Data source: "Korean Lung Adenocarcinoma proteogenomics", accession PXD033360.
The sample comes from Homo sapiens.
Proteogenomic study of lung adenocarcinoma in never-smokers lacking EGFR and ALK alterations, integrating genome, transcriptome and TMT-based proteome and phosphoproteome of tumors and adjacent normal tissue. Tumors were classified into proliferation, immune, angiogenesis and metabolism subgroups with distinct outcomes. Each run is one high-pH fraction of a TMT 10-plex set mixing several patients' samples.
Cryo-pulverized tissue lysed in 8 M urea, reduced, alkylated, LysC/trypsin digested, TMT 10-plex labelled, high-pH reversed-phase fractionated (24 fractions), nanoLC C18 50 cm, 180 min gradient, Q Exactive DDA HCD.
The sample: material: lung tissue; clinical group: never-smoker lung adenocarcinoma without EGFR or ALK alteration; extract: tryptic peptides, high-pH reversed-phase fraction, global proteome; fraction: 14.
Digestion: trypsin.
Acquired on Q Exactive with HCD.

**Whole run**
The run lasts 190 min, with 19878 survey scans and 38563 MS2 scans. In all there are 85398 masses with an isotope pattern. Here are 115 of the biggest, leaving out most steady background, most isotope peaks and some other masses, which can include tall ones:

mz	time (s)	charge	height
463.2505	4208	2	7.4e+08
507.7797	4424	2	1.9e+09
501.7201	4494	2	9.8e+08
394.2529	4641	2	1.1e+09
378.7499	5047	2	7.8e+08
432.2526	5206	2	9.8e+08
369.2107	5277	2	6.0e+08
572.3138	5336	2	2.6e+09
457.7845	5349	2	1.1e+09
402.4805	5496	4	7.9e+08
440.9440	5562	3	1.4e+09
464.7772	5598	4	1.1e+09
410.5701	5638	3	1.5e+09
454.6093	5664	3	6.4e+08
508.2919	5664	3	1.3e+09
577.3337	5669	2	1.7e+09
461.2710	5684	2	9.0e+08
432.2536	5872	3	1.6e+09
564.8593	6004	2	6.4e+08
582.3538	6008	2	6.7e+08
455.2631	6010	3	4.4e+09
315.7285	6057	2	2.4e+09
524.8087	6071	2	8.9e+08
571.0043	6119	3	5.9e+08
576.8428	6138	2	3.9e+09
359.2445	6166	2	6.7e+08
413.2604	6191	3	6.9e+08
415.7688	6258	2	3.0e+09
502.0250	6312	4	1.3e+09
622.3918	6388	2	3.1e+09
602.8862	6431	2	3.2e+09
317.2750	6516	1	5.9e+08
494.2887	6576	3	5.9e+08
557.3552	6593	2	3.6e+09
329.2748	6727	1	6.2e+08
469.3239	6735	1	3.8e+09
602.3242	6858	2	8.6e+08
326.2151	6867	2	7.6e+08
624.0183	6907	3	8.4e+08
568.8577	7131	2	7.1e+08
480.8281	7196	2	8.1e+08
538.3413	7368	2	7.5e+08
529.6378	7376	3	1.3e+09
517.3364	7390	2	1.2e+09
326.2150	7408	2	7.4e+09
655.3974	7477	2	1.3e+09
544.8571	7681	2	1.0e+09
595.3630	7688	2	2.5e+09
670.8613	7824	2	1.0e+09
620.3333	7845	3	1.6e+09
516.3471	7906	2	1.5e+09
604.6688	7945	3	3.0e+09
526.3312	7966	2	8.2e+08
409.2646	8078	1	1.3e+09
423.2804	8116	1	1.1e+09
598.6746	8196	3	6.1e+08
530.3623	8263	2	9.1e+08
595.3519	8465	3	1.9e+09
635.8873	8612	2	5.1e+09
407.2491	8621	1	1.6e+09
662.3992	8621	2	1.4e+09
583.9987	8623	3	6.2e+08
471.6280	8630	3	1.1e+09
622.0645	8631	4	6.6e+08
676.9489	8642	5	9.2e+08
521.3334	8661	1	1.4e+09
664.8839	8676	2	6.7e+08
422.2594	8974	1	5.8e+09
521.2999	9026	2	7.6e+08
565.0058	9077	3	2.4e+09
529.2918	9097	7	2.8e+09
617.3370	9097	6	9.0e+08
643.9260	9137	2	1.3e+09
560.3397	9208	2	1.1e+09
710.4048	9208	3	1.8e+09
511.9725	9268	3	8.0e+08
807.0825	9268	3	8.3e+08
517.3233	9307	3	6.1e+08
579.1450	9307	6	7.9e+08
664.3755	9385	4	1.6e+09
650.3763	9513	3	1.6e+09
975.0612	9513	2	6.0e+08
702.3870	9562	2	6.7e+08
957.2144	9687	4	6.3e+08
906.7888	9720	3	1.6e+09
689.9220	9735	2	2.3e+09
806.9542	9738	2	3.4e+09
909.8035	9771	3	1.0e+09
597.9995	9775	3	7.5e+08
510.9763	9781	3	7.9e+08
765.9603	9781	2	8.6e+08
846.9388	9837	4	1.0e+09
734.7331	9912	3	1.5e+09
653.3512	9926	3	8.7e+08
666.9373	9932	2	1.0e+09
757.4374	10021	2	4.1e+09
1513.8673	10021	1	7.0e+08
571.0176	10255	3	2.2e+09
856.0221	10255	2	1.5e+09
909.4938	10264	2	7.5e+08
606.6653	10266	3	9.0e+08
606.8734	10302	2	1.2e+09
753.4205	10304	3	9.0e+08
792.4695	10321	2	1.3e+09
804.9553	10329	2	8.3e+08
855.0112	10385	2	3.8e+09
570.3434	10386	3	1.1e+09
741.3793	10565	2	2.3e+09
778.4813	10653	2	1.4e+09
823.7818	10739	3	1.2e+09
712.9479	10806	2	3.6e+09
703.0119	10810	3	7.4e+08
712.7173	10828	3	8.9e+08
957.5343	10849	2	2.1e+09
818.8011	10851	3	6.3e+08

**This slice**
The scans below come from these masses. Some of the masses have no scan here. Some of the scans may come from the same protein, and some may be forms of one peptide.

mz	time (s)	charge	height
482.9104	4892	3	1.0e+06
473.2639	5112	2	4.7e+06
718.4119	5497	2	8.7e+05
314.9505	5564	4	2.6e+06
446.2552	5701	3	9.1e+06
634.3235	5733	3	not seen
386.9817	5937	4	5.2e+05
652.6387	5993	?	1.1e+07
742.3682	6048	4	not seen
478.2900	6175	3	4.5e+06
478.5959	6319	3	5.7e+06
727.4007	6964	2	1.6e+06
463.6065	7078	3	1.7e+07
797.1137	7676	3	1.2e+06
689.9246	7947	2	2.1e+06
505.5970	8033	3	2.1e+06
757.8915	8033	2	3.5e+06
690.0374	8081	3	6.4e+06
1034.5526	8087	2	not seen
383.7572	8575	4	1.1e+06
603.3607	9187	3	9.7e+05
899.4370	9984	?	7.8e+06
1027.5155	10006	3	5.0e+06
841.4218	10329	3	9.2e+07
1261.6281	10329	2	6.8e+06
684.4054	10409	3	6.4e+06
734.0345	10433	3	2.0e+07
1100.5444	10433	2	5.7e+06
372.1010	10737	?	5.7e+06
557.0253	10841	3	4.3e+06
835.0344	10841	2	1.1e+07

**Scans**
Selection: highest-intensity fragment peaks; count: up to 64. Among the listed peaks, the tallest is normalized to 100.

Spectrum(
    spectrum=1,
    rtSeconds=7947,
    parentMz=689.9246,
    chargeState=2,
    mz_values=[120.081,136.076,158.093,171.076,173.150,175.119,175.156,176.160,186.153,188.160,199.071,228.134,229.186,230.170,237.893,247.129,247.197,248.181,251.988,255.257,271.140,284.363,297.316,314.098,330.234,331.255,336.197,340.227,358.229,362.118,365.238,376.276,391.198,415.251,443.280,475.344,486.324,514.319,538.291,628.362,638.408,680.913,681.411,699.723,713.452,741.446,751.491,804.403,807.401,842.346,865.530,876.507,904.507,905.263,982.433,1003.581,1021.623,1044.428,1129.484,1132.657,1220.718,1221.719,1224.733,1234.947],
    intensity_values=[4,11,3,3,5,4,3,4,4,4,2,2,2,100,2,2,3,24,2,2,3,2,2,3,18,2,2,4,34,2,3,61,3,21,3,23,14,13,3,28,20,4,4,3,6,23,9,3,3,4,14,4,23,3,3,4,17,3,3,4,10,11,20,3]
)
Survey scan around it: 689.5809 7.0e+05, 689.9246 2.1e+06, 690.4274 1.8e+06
Match: [TMT6plex]-QGVNLYVK[TMT6plex]
Confidence in the match: almost certain, 99%
Other candidates: none
Fragment assignments:
mz,ion
376.276,y_1+
475.344,y_2+
638.408,y_3+
751.491,y_4+
865.530,y_5+
1021.623,y_7+
358.229,b_1+
415.251,b_2+
514.319,b_3+
628.362,b_4+
741.446,b_5+
904.507,b_6+
1003.581,b_7+
330.234,a_1+
486.324,a_3+
713.452,a_5+
681.411,p-NH3++
228.134,int. NL
271.140,int. GVN
391.198,int. NLY
136.076,imm(Y)
230.170,tag ion

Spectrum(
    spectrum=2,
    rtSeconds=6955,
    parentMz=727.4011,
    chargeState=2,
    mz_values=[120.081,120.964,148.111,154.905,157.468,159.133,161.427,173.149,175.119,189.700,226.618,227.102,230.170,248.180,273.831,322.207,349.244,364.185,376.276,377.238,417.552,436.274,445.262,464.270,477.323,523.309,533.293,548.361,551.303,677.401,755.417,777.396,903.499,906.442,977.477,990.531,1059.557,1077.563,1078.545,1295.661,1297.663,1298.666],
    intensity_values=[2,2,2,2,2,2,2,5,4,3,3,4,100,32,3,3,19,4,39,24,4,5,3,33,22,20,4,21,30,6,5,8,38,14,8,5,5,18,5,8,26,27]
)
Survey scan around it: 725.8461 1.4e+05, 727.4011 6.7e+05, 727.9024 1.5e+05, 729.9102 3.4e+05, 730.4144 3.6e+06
Match: [TMT6plex]-FSSPEEATK[TMT6plex]
Confidence in the match: almost certain, 99%
Other candidates: none
Fragment assignments:
mz,ion
376.276,y_1+
477.323,y_2+
548.361,y_3+
677.401,y_4+
903.499,y_6+
990.531,y_7+
1077.563,y_8+
377.238,b_1+
464.270,b_2+
551.303,b_3+
777.396,b_5+
906.442,b_6+
977.477,b_7+
1059.557,y_8-H2O+
533.293,b_3-H2O+
349.244,a_1+
436.274,a_2+
523.309,a_3+
227.102,int. PE
120.081,imm(F)
230.170,tag ion

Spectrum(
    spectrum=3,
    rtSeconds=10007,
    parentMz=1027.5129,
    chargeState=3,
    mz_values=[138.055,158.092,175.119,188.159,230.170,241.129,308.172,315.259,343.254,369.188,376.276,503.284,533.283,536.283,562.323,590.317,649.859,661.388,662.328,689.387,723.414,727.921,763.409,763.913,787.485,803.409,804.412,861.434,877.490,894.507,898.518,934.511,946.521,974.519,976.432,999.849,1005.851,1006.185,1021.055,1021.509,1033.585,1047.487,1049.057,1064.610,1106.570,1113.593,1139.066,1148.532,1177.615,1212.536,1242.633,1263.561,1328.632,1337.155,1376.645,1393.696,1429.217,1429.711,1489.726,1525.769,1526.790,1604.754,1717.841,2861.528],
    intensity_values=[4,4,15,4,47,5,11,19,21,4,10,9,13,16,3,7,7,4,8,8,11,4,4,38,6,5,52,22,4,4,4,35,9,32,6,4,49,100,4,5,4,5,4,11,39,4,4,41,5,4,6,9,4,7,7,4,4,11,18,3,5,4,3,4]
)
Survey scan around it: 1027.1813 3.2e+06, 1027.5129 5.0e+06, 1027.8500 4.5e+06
Match: [TMT6plex]-IC[Carbamidomethyl]SVDGIPARLDILDTAGQ[Deamidated]EEFGAM[Oxidation]R
Confidence in the match: more likely than not, 65%
Other candidates: [TMT6plex]-IC[Carbamidomethyl]SVDGIPARLDILDTAGQEEFGAM[Oxidation]R selected as M+1, less likely, 15%
Fragment assignments, taking the likeliest candidate:
mz,ion
175.119,y_1+
1139.066,y_21++
343.254,b_1+
503.284,b_2+
590.317,b_3+
689.387,b_4+
804.412,b_5+
861.434,b_6+
974.519,b_7+
649.859,b_10++
763.913,b_12++
934.511,b_15++
1049.057,b_18++
1113.593,b_19++
1242.633,b_21++
158.092,y_1-NH3+
533.283,y_5-CH4SO+
662.328,y_6-CH4SO+
315.259,a_1+
562.323,a_3+
661.388,a_4+
946.521,a_7+
1006.185,p-CH4SO+++
1021.509,p-H2O+++
230.170,tag ion

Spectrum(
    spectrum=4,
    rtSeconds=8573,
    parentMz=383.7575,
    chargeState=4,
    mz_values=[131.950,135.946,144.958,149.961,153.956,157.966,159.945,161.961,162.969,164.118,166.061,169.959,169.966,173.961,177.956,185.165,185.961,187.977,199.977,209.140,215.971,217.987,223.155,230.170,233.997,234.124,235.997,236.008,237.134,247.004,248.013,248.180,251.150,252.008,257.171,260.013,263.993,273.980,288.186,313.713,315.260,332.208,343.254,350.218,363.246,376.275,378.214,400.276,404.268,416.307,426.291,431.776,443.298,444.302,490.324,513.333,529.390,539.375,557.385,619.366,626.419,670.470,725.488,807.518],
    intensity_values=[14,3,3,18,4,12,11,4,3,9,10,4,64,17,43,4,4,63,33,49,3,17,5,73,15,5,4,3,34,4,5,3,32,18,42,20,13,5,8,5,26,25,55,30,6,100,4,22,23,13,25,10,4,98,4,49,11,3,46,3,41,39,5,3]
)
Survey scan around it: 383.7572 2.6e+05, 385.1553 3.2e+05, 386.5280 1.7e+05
Match: [TMT6plex]-LTLLHVLHK[TMT6plex]
Confidence in the match: almost certain, 99%
Other candidates: none
Fragment assignments:
mz,ion
376.275,y_1+
513.333,y_2+
257.171,y_2++
626.419,y_3+
313.713,y_3++
725.488,y_4+
363.246,y_4++
431.776,y_5++
288.186,y_5+++
343.254,b_1+
444.302,b_2+
557.385,b_3+
670.470,b_4+
404.268,b_5++
426.291,b_2-H2O+
539.375,b_3-H2O+
315.260,a_1+
416.307,a_2+
529.390,a_3+
209.140,int. HV-CO
223.155,int. LH-CO
237.134,int. HV
251.150,int. LH
350.218,int. LHV
230.170,tag ion

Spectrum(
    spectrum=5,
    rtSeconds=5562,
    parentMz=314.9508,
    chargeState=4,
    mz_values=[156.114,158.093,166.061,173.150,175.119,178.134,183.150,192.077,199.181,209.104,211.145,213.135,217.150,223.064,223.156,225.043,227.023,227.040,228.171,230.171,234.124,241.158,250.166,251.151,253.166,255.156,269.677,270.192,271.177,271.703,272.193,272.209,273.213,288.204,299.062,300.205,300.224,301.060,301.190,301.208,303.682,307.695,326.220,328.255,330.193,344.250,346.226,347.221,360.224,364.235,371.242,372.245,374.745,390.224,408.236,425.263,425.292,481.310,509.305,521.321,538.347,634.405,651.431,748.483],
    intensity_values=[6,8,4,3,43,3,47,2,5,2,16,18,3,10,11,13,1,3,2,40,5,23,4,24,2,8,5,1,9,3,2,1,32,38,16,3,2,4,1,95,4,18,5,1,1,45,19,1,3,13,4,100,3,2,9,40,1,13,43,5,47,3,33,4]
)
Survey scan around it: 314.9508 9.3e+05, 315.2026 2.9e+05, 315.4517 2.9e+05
Match: [TMT6plex]-AAHPLLHLR
Confidence in the match: almost certain, 99%
Other candidates: none
Fragment assignments:
mz,ion
175.119,y_1+
288.204,y_2+
425.263,y_3+
213.135,y_3++
538.347,y_4+
269.677,y_4++
651.431,y_5+
326.220,y_5++
748.483,y_6+
374.745,y_6++
250.166,y_6+++
301.208,b_1+
372.245,b_2+
509.305,b_3+
255.156,b_3++
303.682,b_4++
360.224,b_5++
158.093,y_1-NH3+
270.192,y_2-H2O+
271.177,y_2-NH3+
408.236,y_3-NH3+
521.321,y_4-NH3+
634.405,y_5-NH3+
273.213,a_1+
344.250,a_2+
481.310,a_3+
183.150,int. PL-CO
209.104,int. AH
211.145,int. PL
223.156,int. LH-CO
251.151,int. LH
364.235,int. LLH
230.171,tag ion

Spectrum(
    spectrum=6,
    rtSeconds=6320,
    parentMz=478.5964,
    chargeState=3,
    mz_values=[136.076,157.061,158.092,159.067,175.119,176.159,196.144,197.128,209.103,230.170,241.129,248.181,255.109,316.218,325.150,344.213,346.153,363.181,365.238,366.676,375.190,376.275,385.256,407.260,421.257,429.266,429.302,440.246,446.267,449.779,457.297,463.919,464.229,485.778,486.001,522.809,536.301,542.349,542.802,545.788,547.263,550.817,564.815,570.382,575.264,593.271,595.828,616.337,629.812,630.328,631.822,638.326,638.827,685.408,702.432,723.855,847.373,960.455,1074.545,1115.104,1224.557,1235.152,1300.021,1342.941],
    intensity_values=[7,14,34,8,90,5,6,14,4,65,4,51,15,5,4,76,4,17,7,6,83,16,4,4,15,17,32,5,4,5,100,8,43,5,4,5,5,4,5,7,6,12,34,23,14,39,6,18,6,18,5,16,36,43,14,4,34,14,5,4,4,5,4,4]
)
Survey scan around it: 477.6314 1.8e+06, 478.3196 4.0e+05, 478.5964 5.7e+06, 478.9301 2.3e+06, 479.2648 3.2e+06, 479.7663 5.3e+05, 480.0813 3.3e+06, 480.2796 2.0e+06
Match: [TMT6plex]-NLIDRETGMR
Confidence in the match: almost certain, 99%
Other candidates: none
Fragment assignments:
mz,ion
175.119,y_1+
363.181,y_3+
464.229,y_4+
593.271,y_5+
375.190,y_6++
545.788,y_9++
344.213,b_1+
457.297,b_2+
570.382,b_3+
685.408,b_4+
421.257,b_5++
485.778,b_6++
536.301,b_7++
564.815,b_8++
158.092,y_1-NH3+
346.153,y_3-NH3+
575.264,y_5-H2O+
366.676,y_6-NH3++
847.373,y_7-NH3+
960.455,y_8-NH3+
316.218,a_1+
429.302,a_2+
230.170,tag ion

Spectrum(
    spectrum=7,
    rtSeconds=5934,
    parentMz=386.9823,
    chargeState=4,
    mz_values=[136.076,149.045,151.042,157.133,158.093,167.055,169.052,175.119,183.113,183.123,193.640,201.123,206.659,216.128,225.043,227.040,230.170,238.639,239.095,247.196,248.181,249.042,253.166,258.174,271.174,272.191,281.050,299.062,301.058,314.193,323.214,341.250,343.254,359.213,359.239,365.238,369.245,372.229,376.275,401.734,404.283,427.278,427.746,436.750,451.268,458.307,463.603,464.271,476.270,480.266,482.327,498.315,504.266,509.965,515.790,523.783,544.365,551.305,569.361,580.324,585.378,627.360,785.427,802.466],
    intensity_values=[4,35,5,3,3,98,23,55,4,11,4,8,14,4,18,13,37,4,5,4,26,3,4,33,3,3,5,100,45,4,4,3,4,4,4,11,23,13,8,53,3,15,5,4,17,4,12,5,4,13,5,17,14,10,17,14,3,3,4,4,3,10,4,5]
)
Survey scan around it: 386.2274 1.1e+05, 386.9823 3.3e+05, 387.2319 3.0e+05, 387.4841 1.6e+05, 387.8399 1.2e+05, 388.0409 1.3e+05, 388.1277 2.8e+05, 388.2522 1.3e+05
Match: [TMT6plex]-RLSSEVEALRR
Confidence in the match: almost certain, 99%
Other candidates: none
Fragment assignments:
mz,ion
175.119,y_1+
258.174,y_4++
372.229,y_6++
436.750,y_7++
480.266,y_8++
523.783,y_9++
580.324,y_10++
193.640,b_1++
802.466,b_5+
401.734,b_5++
451.268,b_6++
515.790,b_7++
551.305,b_8++
158.093,y_1-NH3+
314.193,y_2-NH3+
427.278,y_3-NH3+
498.315,y_4-NH3+
627.360,y_5-NH3+
427.746,y_7-H2O++
482.327,b_2-NH3+
569.361,b_3-NH3+
785.427,b_5-NH3+
230.170,tag ion

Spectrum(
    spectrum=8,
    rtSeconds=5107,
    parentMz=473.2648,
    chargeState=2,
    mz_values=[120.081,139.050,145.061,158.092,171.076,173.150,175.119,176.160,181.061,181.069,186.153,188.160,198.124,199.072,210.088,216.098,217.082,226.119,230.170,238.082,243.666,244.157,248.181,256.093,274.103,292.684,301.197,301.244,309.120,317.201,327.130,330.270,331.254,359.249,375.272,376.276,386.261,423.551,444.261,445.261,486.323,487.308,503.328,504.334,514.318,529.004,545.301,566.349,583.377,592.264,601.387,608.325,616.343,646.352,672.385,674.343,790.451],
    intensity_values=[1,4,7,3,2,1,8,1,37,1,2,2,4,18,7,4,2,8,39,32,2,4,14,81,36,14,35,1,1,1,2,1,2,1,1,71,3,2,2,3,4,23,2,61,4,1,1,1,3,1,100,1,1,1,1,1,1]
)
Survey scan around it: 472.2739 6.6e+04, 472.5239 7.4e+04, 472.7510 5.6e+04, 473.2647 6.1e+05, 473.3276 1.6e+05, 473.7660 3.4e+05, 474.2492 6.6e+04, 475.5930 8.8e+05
Match: [Acetyl]-SSGAPQK[TMT6plex]
Confidence in the match: almost certain, 99%
Other candidates: none
Fragment assignments:
mz,ion
376.276,y_1+
504.334,y_2+
601.387,y_3+
217.082,b_2+
274.103,b_3+
359.249,y_1-NH3+
486.323,y_2-H2O+
487.308,y_2-NH3+
583.377,y_3-H2O+
199.072,b_2-H2O+
256.093,b_3-H2O+
327.130,b_4-H2O+
145.061,int. SG
198.124,int. PQ-CO
216.098,int. SGA
226.119,int. PQ
230.170,tag ion

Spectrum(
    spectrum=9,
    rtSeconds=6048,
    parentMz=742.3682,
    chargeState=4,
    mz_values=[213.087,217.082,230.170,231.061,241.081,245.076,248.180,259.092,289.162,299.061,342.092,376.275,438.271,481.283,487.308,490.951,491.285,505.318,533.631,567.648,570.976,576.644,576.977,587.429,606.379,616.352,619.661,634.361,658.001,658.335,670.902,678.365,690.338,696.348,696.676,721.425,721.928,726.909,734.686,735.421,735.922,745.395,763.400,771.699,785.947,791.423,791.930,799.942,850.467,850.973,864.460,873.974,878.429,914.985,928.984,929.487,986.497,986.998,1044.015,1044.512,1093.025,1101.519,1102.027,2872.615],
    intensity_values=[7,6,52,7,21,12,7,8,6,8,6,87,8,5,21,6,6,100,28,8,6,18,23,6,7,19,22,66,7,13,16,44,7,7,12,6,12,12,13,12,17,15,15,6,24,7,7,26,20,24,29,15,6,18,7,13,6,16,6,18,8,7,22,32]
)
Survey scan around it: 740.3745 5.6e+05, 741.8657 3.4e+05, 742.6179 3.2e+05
Match: [TMT6plex]-K[TMT6plex]LPREEEEEEEDDDEEEK[TMT6plex] selected as M+2
Confidence in the match: almost certain, 99%
Other candidates: none
Fragment assignments:
mz,ion
376.275,y_1+
505.318,y_2+
634.361,y_3+
763.400,y_4+
878.429,y_5+
587.429,b_1+
606.379,b_6++
670.902,b_7++
735.421,b_8++
799.942,b_9++
533.631,b_9+++
864.460,b_10++
576.644,b_10+++
928.984,b_11++
619.661,b_11+++
986.497,b_12++
658.001,b_12+++
1044.015,b_13++
696.348,b_13+++
1101.519,b_14++
734.686,b_14+++
487.308,y_2-H2O+
616.352,y_3-H2O+
745.395,y_4-H2O+
726.909,b_8-NH3++
791.423,b_9-NH3++
217.082,int. ED-CO
231.061,int. DD
241.081,int. EE-H2O
245.076,int. ED
259.092,int. EE
230.170,tag ion
576.977,b_10+++ isotope
658.335,b_12+++ isotope
696.676,b_13+++ isotope
735.922,b_8++ isotope
791.930,b_9-NH3++ isotope
929.487,b_11++ isotope
986.998,b_12++ isotope
1044.512,b_13++ isotope
1102.027,b_14++ isotope

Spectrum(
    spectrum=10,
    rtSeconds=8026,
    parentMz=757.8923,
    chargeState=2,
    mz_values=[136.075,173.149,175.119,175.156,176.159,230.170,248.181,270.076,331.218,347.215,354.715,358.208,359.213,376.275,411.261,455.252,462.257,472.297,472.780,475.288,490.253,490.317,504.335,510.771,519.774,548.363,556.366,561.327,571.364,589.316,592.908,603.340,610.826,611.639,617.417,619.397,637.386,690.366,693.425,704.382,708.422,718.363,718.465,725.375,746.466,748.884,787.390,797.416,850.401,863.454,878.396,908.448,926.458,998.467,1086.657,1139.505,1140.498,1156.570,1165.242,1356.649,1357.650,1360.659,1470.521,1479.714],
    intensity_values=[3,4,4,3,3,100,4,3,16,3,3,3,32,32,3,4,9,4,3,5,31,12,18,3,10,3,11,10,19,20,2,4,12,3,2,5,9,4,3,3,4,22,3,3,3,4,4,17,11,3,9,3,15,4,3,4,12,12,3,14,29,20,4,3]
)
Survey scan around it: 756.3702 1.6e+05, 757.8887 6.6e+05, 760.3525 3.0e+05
Match: [TMT6plex]-EMVEC[Carbamidomethyl]FNK[TMT6plex]
Confidence in the match: almost certain, 99%
Other candidates: none
Fragment assignments:
mz,ion
376.275,y_1+
490.317,y_2+
637.386,y_3+
797.416,y_4+
926.458,y_5+
1156.570,y_7+
359.213,b_1+
490.253,b_2+
589.316,b_3+
718.363,b_4+
878.396,b_5+
1139.505,b_7+
908.448,y_5-H2O+
331.218,a_1+
462.257,a_2+
561.327,a_3+
690.366,a_4+
850.401,a_5+
748.884,p-H2O++
230.170,tag ion

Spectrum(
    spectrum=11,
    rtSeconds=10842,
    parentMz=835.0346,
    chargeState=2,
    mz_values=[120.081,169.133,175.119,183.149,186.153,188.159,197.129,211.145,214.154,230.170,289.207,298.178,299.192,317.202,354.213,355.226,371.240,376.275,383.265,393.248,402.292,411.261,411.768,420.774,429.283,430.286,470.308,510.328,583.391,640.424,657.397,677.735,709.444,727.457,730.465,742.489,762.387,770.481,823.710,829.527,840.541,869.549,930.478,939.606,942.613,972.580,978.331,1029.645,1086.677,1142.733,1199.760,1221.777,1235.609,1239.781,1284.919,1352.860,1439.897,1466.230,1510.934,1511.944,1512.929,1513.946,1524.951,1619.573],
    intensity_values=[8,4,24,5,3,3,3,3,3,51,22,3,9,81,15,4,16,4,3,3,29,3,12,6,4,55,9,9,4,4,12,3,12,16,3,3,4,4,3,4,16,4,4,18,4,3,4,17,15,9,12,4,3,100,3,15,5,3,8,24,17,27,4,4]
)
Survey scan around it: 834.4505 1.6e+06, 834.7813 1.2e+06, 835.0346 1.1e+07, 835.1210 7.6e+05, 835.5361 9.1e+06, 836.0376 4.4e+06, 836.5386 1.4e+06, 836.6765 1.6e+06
Match: [TMT6plex]-SLPISLVFLVPVR
Confidence in the match: almost certain, 99%
Other candidates: none
Fragment assignments:
mz,ion
175.119,y_1+
371.240,y_3+
470.308,y_4+
583.391,y_5+
730.465,y_6+
829.527,y_7+
942.613,y_8+
1029.645,y_9+
1142.733,y_10+
1239.781,y_11+
1352.860,y_12+
317.202,b_1+
430.286,b_2+
640.424,b_4+
727.457,b_5+
840.541,b_6+
939.606,b_7+
1086.677,b_8+
1199.760,b_9+
354.213,y_3-NH3+
1221.777,y_11-H2O+
709.444,b_5-H2O+
289.207,a_1+
402.292,a_2+
169.133,int. VP-CO
183.149,int. LP-CO
197.129,int. VP
211.145,int. LP
298.178,int. PIS
411.261,int. LPIS
510.328,int. PISLV
657.397,int. PISLVF
120.081,imm(F)
230.170,tag ion

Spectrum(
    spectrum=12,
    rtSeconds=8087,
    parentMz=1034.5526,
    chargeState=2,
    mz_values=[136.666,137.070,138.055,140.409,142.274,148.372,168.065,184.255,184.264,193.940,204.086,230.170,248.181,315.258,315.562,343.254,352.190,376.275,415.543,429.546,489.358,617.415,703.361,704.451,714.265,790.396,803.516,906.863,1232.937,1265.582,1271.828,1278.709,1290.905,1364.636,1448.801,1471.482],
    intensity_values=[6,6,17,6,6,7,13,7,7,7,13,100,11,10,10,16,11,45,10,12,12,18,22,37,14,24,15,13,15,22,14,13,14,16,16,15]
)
Match: [TMT6plex]-LAC[Carbamidomethyl]ESASSTEVSGALK[TMT6plex]
Confidence in the match: almost certain, 99%
Other candidates: none
Fragment assignments:
mz,ion
376.275,y_1+
489.358,y_2+
617.415,y_4+
704.451,y_5+
803.516,y_6+
1278.709,y_11+
343.254,b_1+
703.361,b_4+
790.396,b_5+
1265.582,b_10+
1364.636,b_11+
315.258,a_1+
230.170,tag ion

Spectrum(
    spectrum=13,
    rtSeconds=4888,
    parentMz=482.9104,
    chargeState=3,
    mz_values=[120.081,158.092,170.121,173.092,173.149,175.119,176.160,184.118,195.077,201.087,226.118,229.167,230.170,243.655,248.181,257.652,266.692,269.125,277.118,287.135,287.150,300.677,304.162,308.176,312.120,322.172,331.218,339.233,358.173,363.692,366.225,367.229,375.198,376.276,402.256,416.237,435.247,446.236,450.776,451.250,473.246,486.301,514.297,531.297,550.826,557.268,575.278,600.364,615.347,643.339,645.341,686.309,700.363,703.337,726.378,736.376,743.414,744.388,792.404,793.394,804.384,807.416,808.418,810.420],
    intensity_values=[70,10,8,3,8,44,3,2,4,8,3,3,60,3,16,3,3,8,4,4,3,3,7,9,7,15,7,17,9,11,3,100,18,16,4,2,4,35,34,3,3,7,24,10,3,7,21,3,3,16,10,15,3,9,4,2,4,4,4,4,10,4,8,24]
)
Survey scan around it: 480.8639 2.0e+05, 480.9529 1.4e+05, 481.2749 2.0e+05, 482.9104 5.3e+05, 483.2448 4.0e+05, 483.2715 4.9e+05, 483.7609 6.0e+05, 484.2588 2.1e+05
Match: [TMT6plex]-HFETQEAAER
Confidence in the match: almost certain, 99%
Other candidates: none
Fragment assignments:
mz,ion
175.119,y_1+
304.162,y_2+
375.198,y_3+
446.236,y_4+
575.278,y_5+
703.337,y_6+
804.384,y_7+
367.229,b_1+
184.118,b_1++
514.297,b_2+
257.652,b_2++
643.339,b_3+
322.172,b_3++
744.388,b_4+
158.092,y_1-NH3+
287.135,y_2-NH3+
358.173,y_3-NH3+
557.268,y_5-H2O+
686.309,y_6-NH3+
726.378,b_4-H2O+
363.692,b_4-H2O++
339.233,a_1+
486.301,a_2+
615.347,a_3+
173.092,int. EA-CO
201.087,int. EA
277.118,int. FE
120.081,imm(F)
230.170,tag ion

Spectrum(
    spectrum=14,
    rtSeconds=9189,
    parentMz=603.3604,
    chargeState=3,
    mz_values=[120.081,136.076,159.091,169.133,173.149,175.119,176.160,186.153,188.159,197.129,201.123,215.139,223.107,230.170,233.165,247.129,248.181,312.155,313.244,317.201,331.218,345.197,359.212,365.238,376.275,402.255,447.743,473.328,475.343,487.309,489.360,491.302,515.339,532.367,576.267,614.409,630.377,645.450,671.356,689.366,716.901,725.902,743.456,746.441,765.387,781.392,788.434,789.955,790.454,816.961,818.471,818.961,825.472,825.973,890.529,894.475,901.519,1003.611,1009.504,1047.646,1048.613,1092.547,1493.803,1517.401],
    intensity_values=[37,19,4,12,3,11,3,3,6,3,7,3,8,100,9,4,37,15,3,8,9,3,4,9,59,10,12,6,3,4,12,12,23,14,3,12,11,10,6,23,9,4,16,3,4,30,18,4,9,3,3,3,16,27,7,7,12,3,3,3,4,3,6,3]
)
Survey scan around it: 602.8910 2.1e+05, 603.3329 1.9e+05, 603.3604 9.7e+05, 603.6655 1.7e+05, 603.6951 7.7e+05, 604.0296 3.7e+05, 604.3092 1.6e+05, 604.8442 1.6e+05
Match: [TMT6plex]-SVADSVLFLRDK[TMT6plex]
Confidence in the match: highly likely, 95%
Other candidates: none
Fragment assignments:
mz,ion
376.275,y_1+
491.302,y_2+
746.441,y_11++
317.201,b_1+
487.309,b_3+
689.366,b_5+
788.434,b_6+
901.519,b_7+
716.901,b_11++
630.377,y_3-NH3+
743.456,y_4-NH3+
890.529,y_5-NH3+
1003.611,y_6-NH3+
671.356,b_5-H2O+
120.081,imm(F)
230.170,tag ion

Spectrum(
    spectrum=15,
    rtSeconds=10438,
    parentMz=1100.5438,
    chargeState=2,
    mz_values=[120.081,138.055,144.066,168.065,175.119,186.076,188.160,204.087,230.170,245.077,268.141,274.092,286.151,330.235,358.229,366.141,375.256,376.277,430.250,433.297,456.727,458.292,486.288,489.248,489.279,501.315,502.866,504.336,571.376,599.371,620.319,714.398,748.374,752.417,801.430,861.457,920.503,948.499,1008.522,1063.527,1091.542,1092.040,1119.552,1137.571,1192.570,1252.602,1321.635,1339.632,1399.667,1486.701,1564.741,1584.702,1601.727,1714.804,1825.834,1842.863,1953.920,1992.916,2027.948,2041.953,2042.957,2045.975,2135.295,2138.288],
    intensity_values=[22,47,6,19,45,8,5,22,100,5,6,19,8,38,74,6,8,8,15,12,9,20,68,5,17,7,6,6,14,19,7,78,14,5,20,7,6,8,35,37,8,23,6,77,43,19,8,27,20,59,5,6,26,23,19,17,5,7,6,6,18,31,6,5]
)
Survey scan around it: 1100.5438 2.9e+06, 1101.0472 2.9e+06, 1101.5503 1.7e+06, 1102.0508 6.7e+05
Match: [TMT6plex]-QQLDSFDEFIQMSVQR
Confidence in the match: almost certain, 99%
Other candidates: none
Fragment assignments:
mz,ion
175.119,y_1+
489.279,y_4+
620.319,y_5+
748.374,y_6+
861.457,y_7+
1008.522,y_8+
1137.571,y_9+
1252.602,y_10+
1399.667,y_11+
1486.701,y_12+
1601.727,y_13+
1714.804,y_14+
1842.863,y_15+
358.229,b_1+
486.288,b_2+
599.371,b_3+
714.398,b_4+
801.430,b_5+
948.499,b_6+
1063.527,b_7+
1192.570,b_8+
1339.632,b_9+
286.151,y_2-NH3+
1119.552,y_9-H2O+
1584.702,y_13-NH3+
1825.834,y_15-NH3+
1321.635,b_9-H2O+
330.235,a_1+
458.292,a_2+
571.376,a_3+
920.503,a_6+
1091.542,p-H2O++
1092.040,p-NH3++
245.077,int. DE
120.081,imm(F)
230.170,tag ion

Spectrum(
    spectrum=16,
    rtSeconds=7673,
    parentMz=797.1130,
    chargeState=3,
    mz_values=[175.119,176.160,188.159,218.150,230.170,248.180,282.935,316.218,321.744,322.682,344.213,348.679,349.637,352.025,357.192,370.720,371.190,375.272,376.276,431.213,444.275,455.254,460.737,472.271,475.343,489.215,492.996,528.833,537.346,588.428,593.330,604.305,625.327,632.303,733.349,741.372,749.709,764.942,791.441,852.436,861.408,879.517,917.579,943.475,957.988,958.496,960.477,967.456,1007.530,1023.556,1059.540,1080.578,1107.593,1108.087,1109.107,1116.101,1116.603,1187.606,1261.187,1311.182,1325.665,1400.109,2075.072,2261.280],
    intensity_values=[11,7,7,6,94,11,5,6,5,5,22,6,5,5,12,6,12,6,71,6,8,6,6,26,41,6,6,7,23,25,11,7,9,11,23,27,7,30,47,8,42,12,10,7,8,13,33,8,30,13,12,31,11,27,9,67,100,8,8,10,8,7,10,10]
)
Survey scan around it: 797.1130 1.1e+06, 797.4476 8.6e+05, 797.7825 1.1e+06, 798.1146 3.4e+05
Match: [TMT6plex]-NQC[Carbamidomethyl]TQVVQERESLLVK[TMT6plex]
Confidence in the match: almost certain, 99%
Other candidates: none
Fragment assignments:
mz,ion
376.276,y_1+
475.343,y_2+
588.428,y_3+
917.579,y_6+
537.346,y_7++
879.517,y_13++
1023.556,y_15++
344.213,b_1+
472.271,b_2+
632.303,b_3+
733.349,b_4+
861.408,b_5+
960.477,b_6+
1059.540,b_7+
1187.606,b_8+
957.988,b_14++
1007.530,b_15++
528.833,y_7-NH3++
316.218,a_1+
444.275,a_2+
604.305,a_3+
791.441,p-NH3+++
489.215,int. C[Carbamidomethyl]TQV
230.170,tag ion
958.496,b_14++ isotope

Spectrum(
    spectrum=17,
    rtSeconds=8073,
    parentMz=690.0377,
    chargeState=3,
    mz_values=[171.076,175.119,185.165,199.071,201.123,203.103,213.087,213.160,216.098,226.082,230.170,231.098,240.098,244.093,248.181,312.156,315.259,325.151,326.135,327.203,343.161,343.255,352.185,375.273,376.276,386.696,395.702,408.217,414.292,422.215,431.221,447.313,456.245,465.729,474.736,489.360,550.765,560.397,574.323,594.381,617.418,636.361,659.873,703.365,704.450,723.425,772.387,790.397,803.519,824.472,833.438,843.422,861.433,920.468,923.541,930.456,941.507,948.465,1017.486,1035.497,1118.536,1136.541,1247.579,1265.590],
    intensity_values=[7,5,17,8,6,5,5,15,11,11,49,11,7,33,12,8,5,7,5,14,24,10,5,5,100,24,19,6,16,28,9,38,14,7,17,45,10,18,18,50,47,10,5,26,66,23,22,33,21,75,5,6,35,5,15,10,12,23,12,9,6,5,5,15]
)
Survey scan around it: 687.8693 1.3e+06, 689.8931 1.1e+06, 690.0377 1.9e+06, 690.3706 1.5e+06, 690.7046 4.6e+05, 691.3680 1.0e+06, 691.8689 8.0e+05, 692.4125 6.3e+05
Same neutral mass as scan 12, in a different charge state and at about the same time. Shared peaks include that scan's b_4+, b_5+, b_10+, y_1+, y_2+, y_4+, y_5+ and y_6+.
Match: [TMT6plex]-LAC[Carbamidomethyl]ESASSTEVSGALK[TMT6plex]
Confidence in the match: almost certain, 99%
Other candidates: none
Fragment assignments:
mz,ion
376.276,y_1+
489.360,y_2+
560.397,y_3+
617.418,y_4+
704.450,y_5+
803.519,y_6+
343.255,b_1+
414.292,b_2+
574.323,b_3+
703.365,b_4+
790.397,b_5+
861.433,b_6+
948.465,b_7+
1035.497,b_8+
1136.541,b_9+
1265.590,b_10+
772.387,b_5-H2O+
843.422,b_6-H2O+
930.456,b_7-H2O+
1017.486,b_8-H2O+
1118.536,b_9-H2O+
1247.579,b_10-H2O+
315.259,a_1+
833.438,a_6+
920.468,a_7+
203.103,int. TE-CO
213.087,int. TE-H2O
216.098,int. SGA
231.098,int. TE
230.170,tag ion

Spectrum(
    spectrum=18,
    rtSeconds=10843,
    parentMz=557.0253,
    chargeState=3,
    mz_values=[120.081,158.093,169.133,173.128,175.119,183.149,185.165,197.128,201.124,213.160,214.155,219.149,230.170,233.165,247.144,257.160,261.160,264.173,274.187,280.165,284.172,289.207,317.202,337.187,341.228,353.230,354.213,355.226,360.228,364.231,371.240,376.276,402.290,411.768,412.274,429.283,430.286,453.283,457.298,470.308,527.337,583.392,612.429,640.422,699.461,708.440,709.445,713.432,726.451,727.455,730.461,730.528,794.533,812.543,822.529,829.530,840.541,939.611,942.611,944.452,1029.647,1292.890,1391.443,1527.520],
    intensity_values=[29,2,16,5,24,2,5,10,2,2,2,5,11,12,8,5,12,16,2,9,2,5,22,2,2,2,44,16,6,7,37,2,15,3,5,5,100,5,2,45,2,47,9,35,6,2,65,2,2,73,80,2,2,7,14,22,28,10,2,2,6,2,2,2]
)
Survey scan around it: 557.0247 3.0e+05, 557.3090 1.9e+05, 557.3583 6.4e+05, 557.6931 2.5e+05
Same neutral mass as scan 11, at another charge and at about the same time. Recurring here: scan 11's y_1+, y_3+, y_4+, y_5+, y_6+, y_7+, y_8+ and y_9+.
Match: [TMT6plex]-SLPISLVFLVPVR
Confidence in the match: almost certain, 99%
Other candidates: none
Fragment assignments:
mz,ion
175.119,y_1+
274.187,y_2+
371.240,y_3+
470.308,y_4+
583.392,y_5+
730.461,y_6+
829.530,y_7+
942.611,y_8+
1029.647,y_9+
317.202,b_1+
430.286,b_2+
527.337,b_3+
640.422,b_4+
727.455,b_5+
840.541,b_6+
939.611,b_7+
158.093,y_1-NH3+
257.160,y_2-NH3+
353.230,y_3-H2O+
354.213,y_3-NH3+
453.283,y_4-NH3+
713.432,y_6-NH3+
412.274,b_2-H2O+
709.445,b_5-H2O+
822.529,b_6-H2O+
289.207,a_1+
402.290,a_2+
612.429,a_4+
699.461,a_5+
812.543,a_6+
169.133,int. VP-CO
173.128,int. IS-CO
185.165,int. LV-CO
197.128,int. VP
201.124,int. IS
213.160,int. LV
219.149,int. VF-CO
233.165,int. FL-CO
247.144,int. VF
261.160,int. FL
360.228,int. LVF
120.081,imm(F)
230.170,tag ion

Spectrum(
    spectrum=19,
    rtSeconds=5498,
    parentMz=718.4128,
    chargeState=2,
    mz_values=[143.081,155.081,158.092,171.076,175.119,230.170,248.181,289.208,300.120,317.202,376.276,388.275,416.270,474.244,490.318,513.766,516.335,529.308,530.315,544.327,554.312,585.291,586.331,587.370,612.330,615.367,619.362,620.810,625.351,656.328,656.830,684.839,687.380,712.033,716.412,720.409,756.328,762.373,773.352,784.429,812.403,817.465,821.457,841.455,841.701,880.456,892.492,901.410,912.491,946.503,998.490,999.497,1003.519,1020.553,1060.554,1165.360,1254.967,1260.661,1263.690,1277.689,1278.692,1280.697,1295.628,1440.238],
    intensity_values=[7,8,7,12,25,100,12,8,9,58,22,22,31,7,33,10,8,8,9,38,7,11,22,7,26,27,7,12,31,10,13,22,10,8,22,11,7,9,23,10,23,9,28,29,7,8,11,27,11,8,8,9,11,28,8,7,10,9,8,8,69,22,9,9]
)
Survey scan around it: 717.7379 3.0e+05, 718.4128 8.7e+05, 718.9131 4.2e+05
Match: [TMT6plex]-SVQATTENK[TMT6plex]
Confidence in the match: almost certain, 99%
Other candidates: none
Fragment assignments:
mz,ion
376.276,y_1+
490.318,y_2+
619.362,y_3+
720.409,y_4+
821.457,y_5+
892.492,y_6+
1020.553,y_7+
317.202,b_1+
416.270,b_2+
544.327,b_3+
615.367,b_4+
716.412,b_5+
817.465,b_6+
946.503,b_7+
1060.554,b_8+
1003.519,y_7-NH3+
289.208,a_1+
388.275,a_2+
516.335,a_3+
587.370,a_4+
230.170,tag ion

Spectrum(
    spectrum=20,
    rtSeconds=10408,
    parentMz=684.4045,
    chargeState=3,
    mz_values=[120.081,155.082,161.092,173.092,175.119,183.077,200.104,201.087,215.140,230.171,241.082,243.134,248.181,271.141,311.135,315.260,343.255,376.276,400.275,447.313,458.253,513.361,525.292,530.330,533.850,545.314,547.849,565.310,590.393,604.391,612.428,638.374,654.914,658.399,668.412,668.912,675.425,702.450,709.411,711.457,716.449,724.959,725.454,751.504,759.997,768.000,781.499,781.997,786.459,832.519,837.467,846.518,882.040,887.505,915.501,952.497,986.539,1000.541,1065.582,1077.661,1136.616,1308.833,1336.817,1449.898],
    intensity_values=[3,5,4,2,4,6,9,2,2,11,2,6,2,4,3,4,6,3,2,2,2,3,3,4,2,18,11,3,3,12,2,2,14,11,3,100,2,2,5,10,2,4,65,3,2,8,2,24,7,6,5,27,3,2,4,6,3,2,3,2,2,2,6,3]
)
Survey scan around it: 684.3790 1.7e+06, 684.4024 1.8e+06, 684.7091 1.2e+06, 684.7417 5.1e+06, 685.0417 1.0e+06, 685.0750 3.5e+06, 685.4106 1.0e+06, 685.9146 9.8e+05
Match: [TMT6plex]-IGLVRPGTALELLEAQAA
Confidence in the match: almost certain, 99%
Other candidates: none
Fragment assignments:
mz,ion
161.092,y_2+
343.255,b_1+
400.275,b_2+
513.361,b_3+
612.428,b_4+
547.849,b_9++
604.391,b_10++
1336.817,b_11+
668.912,b_11++
1449.898,b_12+
725.454,b_12++
781.997,b_13++
846.518,b_14++
882.040,b_15++
271.141,y_3-H2O+
751.504,b_5-NH3+
1077.661,b_9-NH3+
716.449,b_12-H2O++
315.260,a_1+
155.082,int. PG
173.092,int. TA
183.077,int. EA-H2O
200.104,int. AQ
201.087,int. EA
215.140,int. LE-CO
243.134,int. LE
230.171,tag ion

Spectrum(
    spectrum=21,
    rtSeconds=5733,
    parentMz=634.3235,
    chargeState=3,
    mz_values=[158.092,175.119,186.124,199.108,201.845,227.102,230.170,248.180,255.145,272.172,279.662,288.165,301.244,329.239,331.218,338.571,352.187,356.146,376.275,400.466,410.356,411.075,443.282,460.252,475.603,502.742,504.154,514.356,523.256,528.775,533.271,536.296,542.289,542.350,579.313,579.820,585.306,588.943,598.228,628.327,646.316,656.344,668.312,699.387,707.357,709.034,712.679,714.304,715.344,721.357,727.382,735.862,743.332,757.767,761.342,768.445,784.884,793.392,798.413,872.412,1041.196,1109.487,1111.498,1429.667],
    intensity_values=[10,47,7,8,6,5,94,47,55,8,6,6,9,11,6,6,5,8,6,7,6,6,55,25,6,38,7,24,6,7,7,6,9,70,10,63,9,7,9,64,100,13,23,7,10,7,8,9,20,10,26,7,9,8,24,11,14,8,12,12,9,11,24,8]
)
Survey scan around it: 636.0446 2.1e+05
Match: unidentified

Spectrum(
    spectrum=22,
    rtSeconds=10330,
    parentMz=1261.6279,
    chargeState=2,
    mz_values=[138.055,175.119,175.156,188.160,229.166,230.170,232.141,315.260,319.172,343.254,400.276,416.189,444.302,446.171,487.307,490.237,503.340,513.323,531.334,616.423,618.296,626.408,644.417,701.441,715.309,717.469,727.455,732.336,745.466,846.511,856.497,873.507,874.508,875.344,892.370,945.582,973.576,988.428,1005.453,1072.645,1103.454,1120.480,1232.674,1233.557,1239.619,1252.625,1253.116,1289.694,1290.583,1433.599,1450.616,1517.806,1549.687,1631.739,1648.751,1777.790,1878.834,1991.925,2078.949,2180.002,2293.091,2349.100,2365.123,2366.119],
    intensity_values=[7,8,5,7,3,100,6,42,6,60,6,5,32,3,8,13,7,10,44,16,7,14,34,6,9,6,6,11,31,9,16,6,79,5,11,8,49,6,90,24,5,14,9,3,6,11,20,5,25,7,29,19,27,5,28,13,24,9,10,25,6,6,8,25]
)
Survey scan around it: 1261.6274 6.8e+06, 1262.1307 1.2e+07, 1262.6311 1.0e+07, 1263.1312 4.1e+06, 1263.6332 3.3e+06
Match: [TMT6plex]-ITSLTEVVC[Carbamidomethyl]GLDLC[Carbamidomethyl]NQGNSGR
Confidence in the match: almost certain, 99%
Other candidates: none
Fragment assignments:
mz,ion
175.119,y_1+
232.141,y_2+
319.172,y_3+
490.237,y_5+
618.296,y_6+
732.336,y_7+
892.370,y_8+
1005.453,y_9+
1120.480,y_10+
1233.557,y_11+
1290.583,y_12+
1450.616,y_13+
1549.687,y_14+
1648.751,y_15+
1777.790,y_16+
1878.834,y_17+
1991.925,y_18+
2078.949,y_19+
2180.002,y_20+
343.254,b_1+
444.302,b_2+
531.334,b_3+
644.417,b_4+
745.466,b_5+
874.508,b_6+
973.576,b_7+
1072.645,b_8+
1232.674,b_9+
1289.694,b_10+
1517.806,b_12+
416.189,y_4-NH3+
715.309,y_7-NH3+
875.344,y_8-NH3+
988.428,y_9-NH3+
1103.454,y_10-NH3+
1433.599,y_13-NH3+
1631.739,y_15-NH3+
513.323,b_3-H2O+
626.408,b_4-H2O+
727.455,b_5-H2O+
856.497,b_6-H2O+
315.260,a_1+
503.340,a_3+
616.423,a_4+
717.469,a_5+
846.511,a_6+
945.582,a_7+
1252.625,p-H2O++
1253.116,p-NH3++
446.171,int. C[Carbamidomethyl]GLD
230.170,tag ion

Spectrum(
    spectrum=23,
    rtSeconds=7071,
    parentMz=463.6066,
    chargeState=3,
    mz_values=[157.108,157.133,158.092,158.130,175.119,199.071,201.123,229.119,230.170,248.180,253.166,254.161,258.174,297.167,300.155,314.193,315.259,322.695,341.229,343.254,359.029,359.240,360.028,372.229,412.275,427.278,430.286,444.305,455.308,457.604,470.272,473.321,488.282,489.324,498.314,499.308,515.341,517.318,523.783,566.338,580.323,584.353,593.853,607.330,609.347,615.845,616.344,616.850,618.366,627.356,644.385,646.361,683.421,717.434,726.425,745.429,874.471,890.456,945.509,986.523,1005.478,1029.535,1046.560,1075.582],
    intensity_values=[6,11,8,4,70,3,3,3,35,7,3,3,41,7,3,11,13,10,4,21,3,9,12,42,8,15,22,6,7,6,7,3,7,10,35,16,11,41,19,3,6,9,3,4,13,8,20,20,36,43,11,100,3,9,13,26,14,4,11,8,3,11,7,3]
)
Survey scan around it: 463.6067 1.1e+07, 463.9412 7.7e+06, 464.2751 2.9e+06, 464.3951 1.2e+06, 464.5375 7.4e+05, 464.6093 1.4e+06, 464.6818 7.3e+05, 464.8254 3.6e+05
Relative to scan 7, the neutral mass is about 156.10 Da lighter. Recurring here: scan 7's y_1+, y_4++, y_6++ and y_9++. Shifted by that mass: scan 7's b_5+ to 646.361 (b_4+ here).
Match: [TMT6plex]-LSSEVEALRR
Confidence in the match: almost certain, 99%
Other candidates: none
Fragment assignments:
mz,ion
175.119,y_1+
444.305,y_3+
515.341,y_4+
258.174,y_4++
644.385,y_5+
322.695,y_5++
372.229,y_6++
1046.560,y_9+
523.783,y_9++
343.254,b_1+
430.286,b_2+
517.318,b_3+
646.361,b_4+
745.429,b_5+
874.471,b_6+
945.509,b_7+
157.108,y_1-H2O+
158.092,y_1-NH3+
314.193,y_2-NH3+
427.278,y_3-NH3+
498.314,y_4-NH3+
627.356,y_5-NH3+
726.425,y_6-NH3+
1029.535,y_9-NH3+
412.275,b_2-H2O+
499.308,b_3-H2O+
315.259,a_1+
489.324,a_3+
618.366,a_4+
717.434,a_5+
457.604,p-H2O+++
201.123,int. EV-CO
229.119,int. EV
300.155,int. VEA
341.229,int. ALR
470.272,int. EALR
230.170,tag ion

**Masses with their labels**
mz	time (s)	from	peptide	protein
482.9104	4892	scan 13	[TMT6plex]-HFETQEAAER	PABPC1
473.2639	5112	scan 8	[Acetyl]-SSGAPQK[TMT6plex]	PPM1F
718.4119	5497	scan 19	[TMT6plex]-SVQATTENK[TMT6plex]	ECH1
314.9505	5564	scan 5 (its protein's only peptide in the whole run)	[TMT6plex]-AAHPLLHLR	LILRB4 (rests on one peptide)
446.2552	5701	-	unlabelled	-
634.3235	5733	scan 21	unlabelled	-
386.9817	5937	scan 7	[TMT6plex]-RLSSEVEALRR	DSP
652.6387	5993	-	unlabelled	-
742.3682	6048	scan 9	[TMT6plex]-K[TMT6plex]LPREEEEEEEDDDEEEK[TMT6plex] selected as M+2	PPM1F
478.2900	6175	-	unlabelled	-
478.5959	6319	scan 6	[TMT6plex]-NLIDRETGMR	DSP
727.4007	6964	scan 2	[TMT6plex]-FSSPEEATK[TMT6plex]	PABPC1 (or a close relative)
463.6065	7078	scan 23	[TMT6plex]-LSSEVEALRR	DSP
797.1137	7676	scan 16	[TMT6plex]-NQC[Carbamidomethyl]TQVVQERESLLVK[TMT6plex]	DSP
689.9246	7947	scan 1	[TMT6plex]-QGVNLYVK[TMT6plex]	PABPC1 (or a close relative)
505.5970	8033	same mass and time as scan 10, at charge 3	[TMT6plex]-EMVEC[Carbamidomethyl]FNK[TMT6plex]	ECH1
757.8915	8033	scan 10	[TMT6plex]-EMVEC[Carbamidomethyl]FNK[TMT6plex]	ECH1
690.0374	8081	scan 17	[TMT6plex]-LAC[Carbamidomethyl]ESASSTEVSGALK[TMT6plex]	ITGAM
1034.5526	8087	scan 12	[TMT6plex]-LAC[Carbamidomethyl]ESASSTEVSGALK[TMT6plex]	ITGAM
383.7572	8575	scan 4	[TMT6plex]-LTLLHVLHK[TMT6plex]	TBXAS1
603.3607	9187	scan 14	[TMT6plex]-SVADSVLFLRDK[TMT6plex]	TBXAS1
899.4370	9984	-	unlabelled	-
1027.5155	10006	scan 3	[TMT6plex]-IC[Carbamidomethyl]SVDGIPARLDILDTAGQ[Deamidated]EEFGAM[Oxidation]R (uncertain)	RRAS
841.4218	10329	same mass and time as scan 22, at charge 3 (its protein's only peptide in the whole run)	[TMT6plex]-ITSLTEVVC[Carbamidomethyl]GLDLC[Carbamidomethyl]NQGNSGR	PLAUR (rests on one peptide)
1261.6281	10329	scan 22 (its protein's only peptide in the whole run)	[TMT6plex]-ITSLTEVVC[Carbamidomethyl]GLDLC[Carbamidomethyl]NQGNSGR	PLAUR (rests on one peptide)
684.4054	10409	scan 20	[TMT6plex]-IGLVRPGTALELLEAQAA	DSP
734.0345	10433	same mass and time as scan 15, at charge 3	[TMT6plex]-QQLDSFDEFIQMSVQR	POLR2B
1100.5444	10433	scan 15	[TMT6plex]-QQLDSFDEFIQMSVQR	POLR2B
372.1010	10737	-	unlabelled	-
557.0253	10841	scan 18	[TMT6plex]-SLPISLVFLVPVR	ITGAM
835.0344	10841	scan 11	[TMT6plex]-SLPISLVFLVPVR	ITGAM

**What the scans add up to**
- Scans 1, 2 and 13: 3 peptides of Polyadenylate-binding protein 1 (PABPC1, P11940). These scans cover residues 144-153, 292-299 and 340-348 of its 636 residues. 2 of the peptides could also come from a close relative.
- Scans 4 and 14: 2 peptides of Thromboxane-A synthase (TBXAS1, P24557). These scans cover residues 119-130 and 491-499 of its 533 residues.
- Scans 6, 7, 16, 20 and 23: 5 peptides of Desmoplakin (DSP, P15924). These scans cover residues 1656-1666, 1803-1818, 2114-2123 and 2280-2297 of its 2871 residues.
- Scans 8 and 9: 2 peptides of Protein phosphatase 1F (PPM1F, P49593). These scans cover residues 2-8 and 97-114 of its 454 residues.
- Scans 10 and 19: 2 peptides of Delta(3,5)-Delta(2,4)-dienoyl-CoA isomerase, mitochondrial (ECH1, Q13011). These scans cover residues 88-95 and 310-318 of its 328 residues.
- Scans 11, 12, 17 and 18: 2 peptides of Integrin alpha-M (ITGAM, P11215). These scans cover residues 845-860 and 964-976 of its 1152 residues.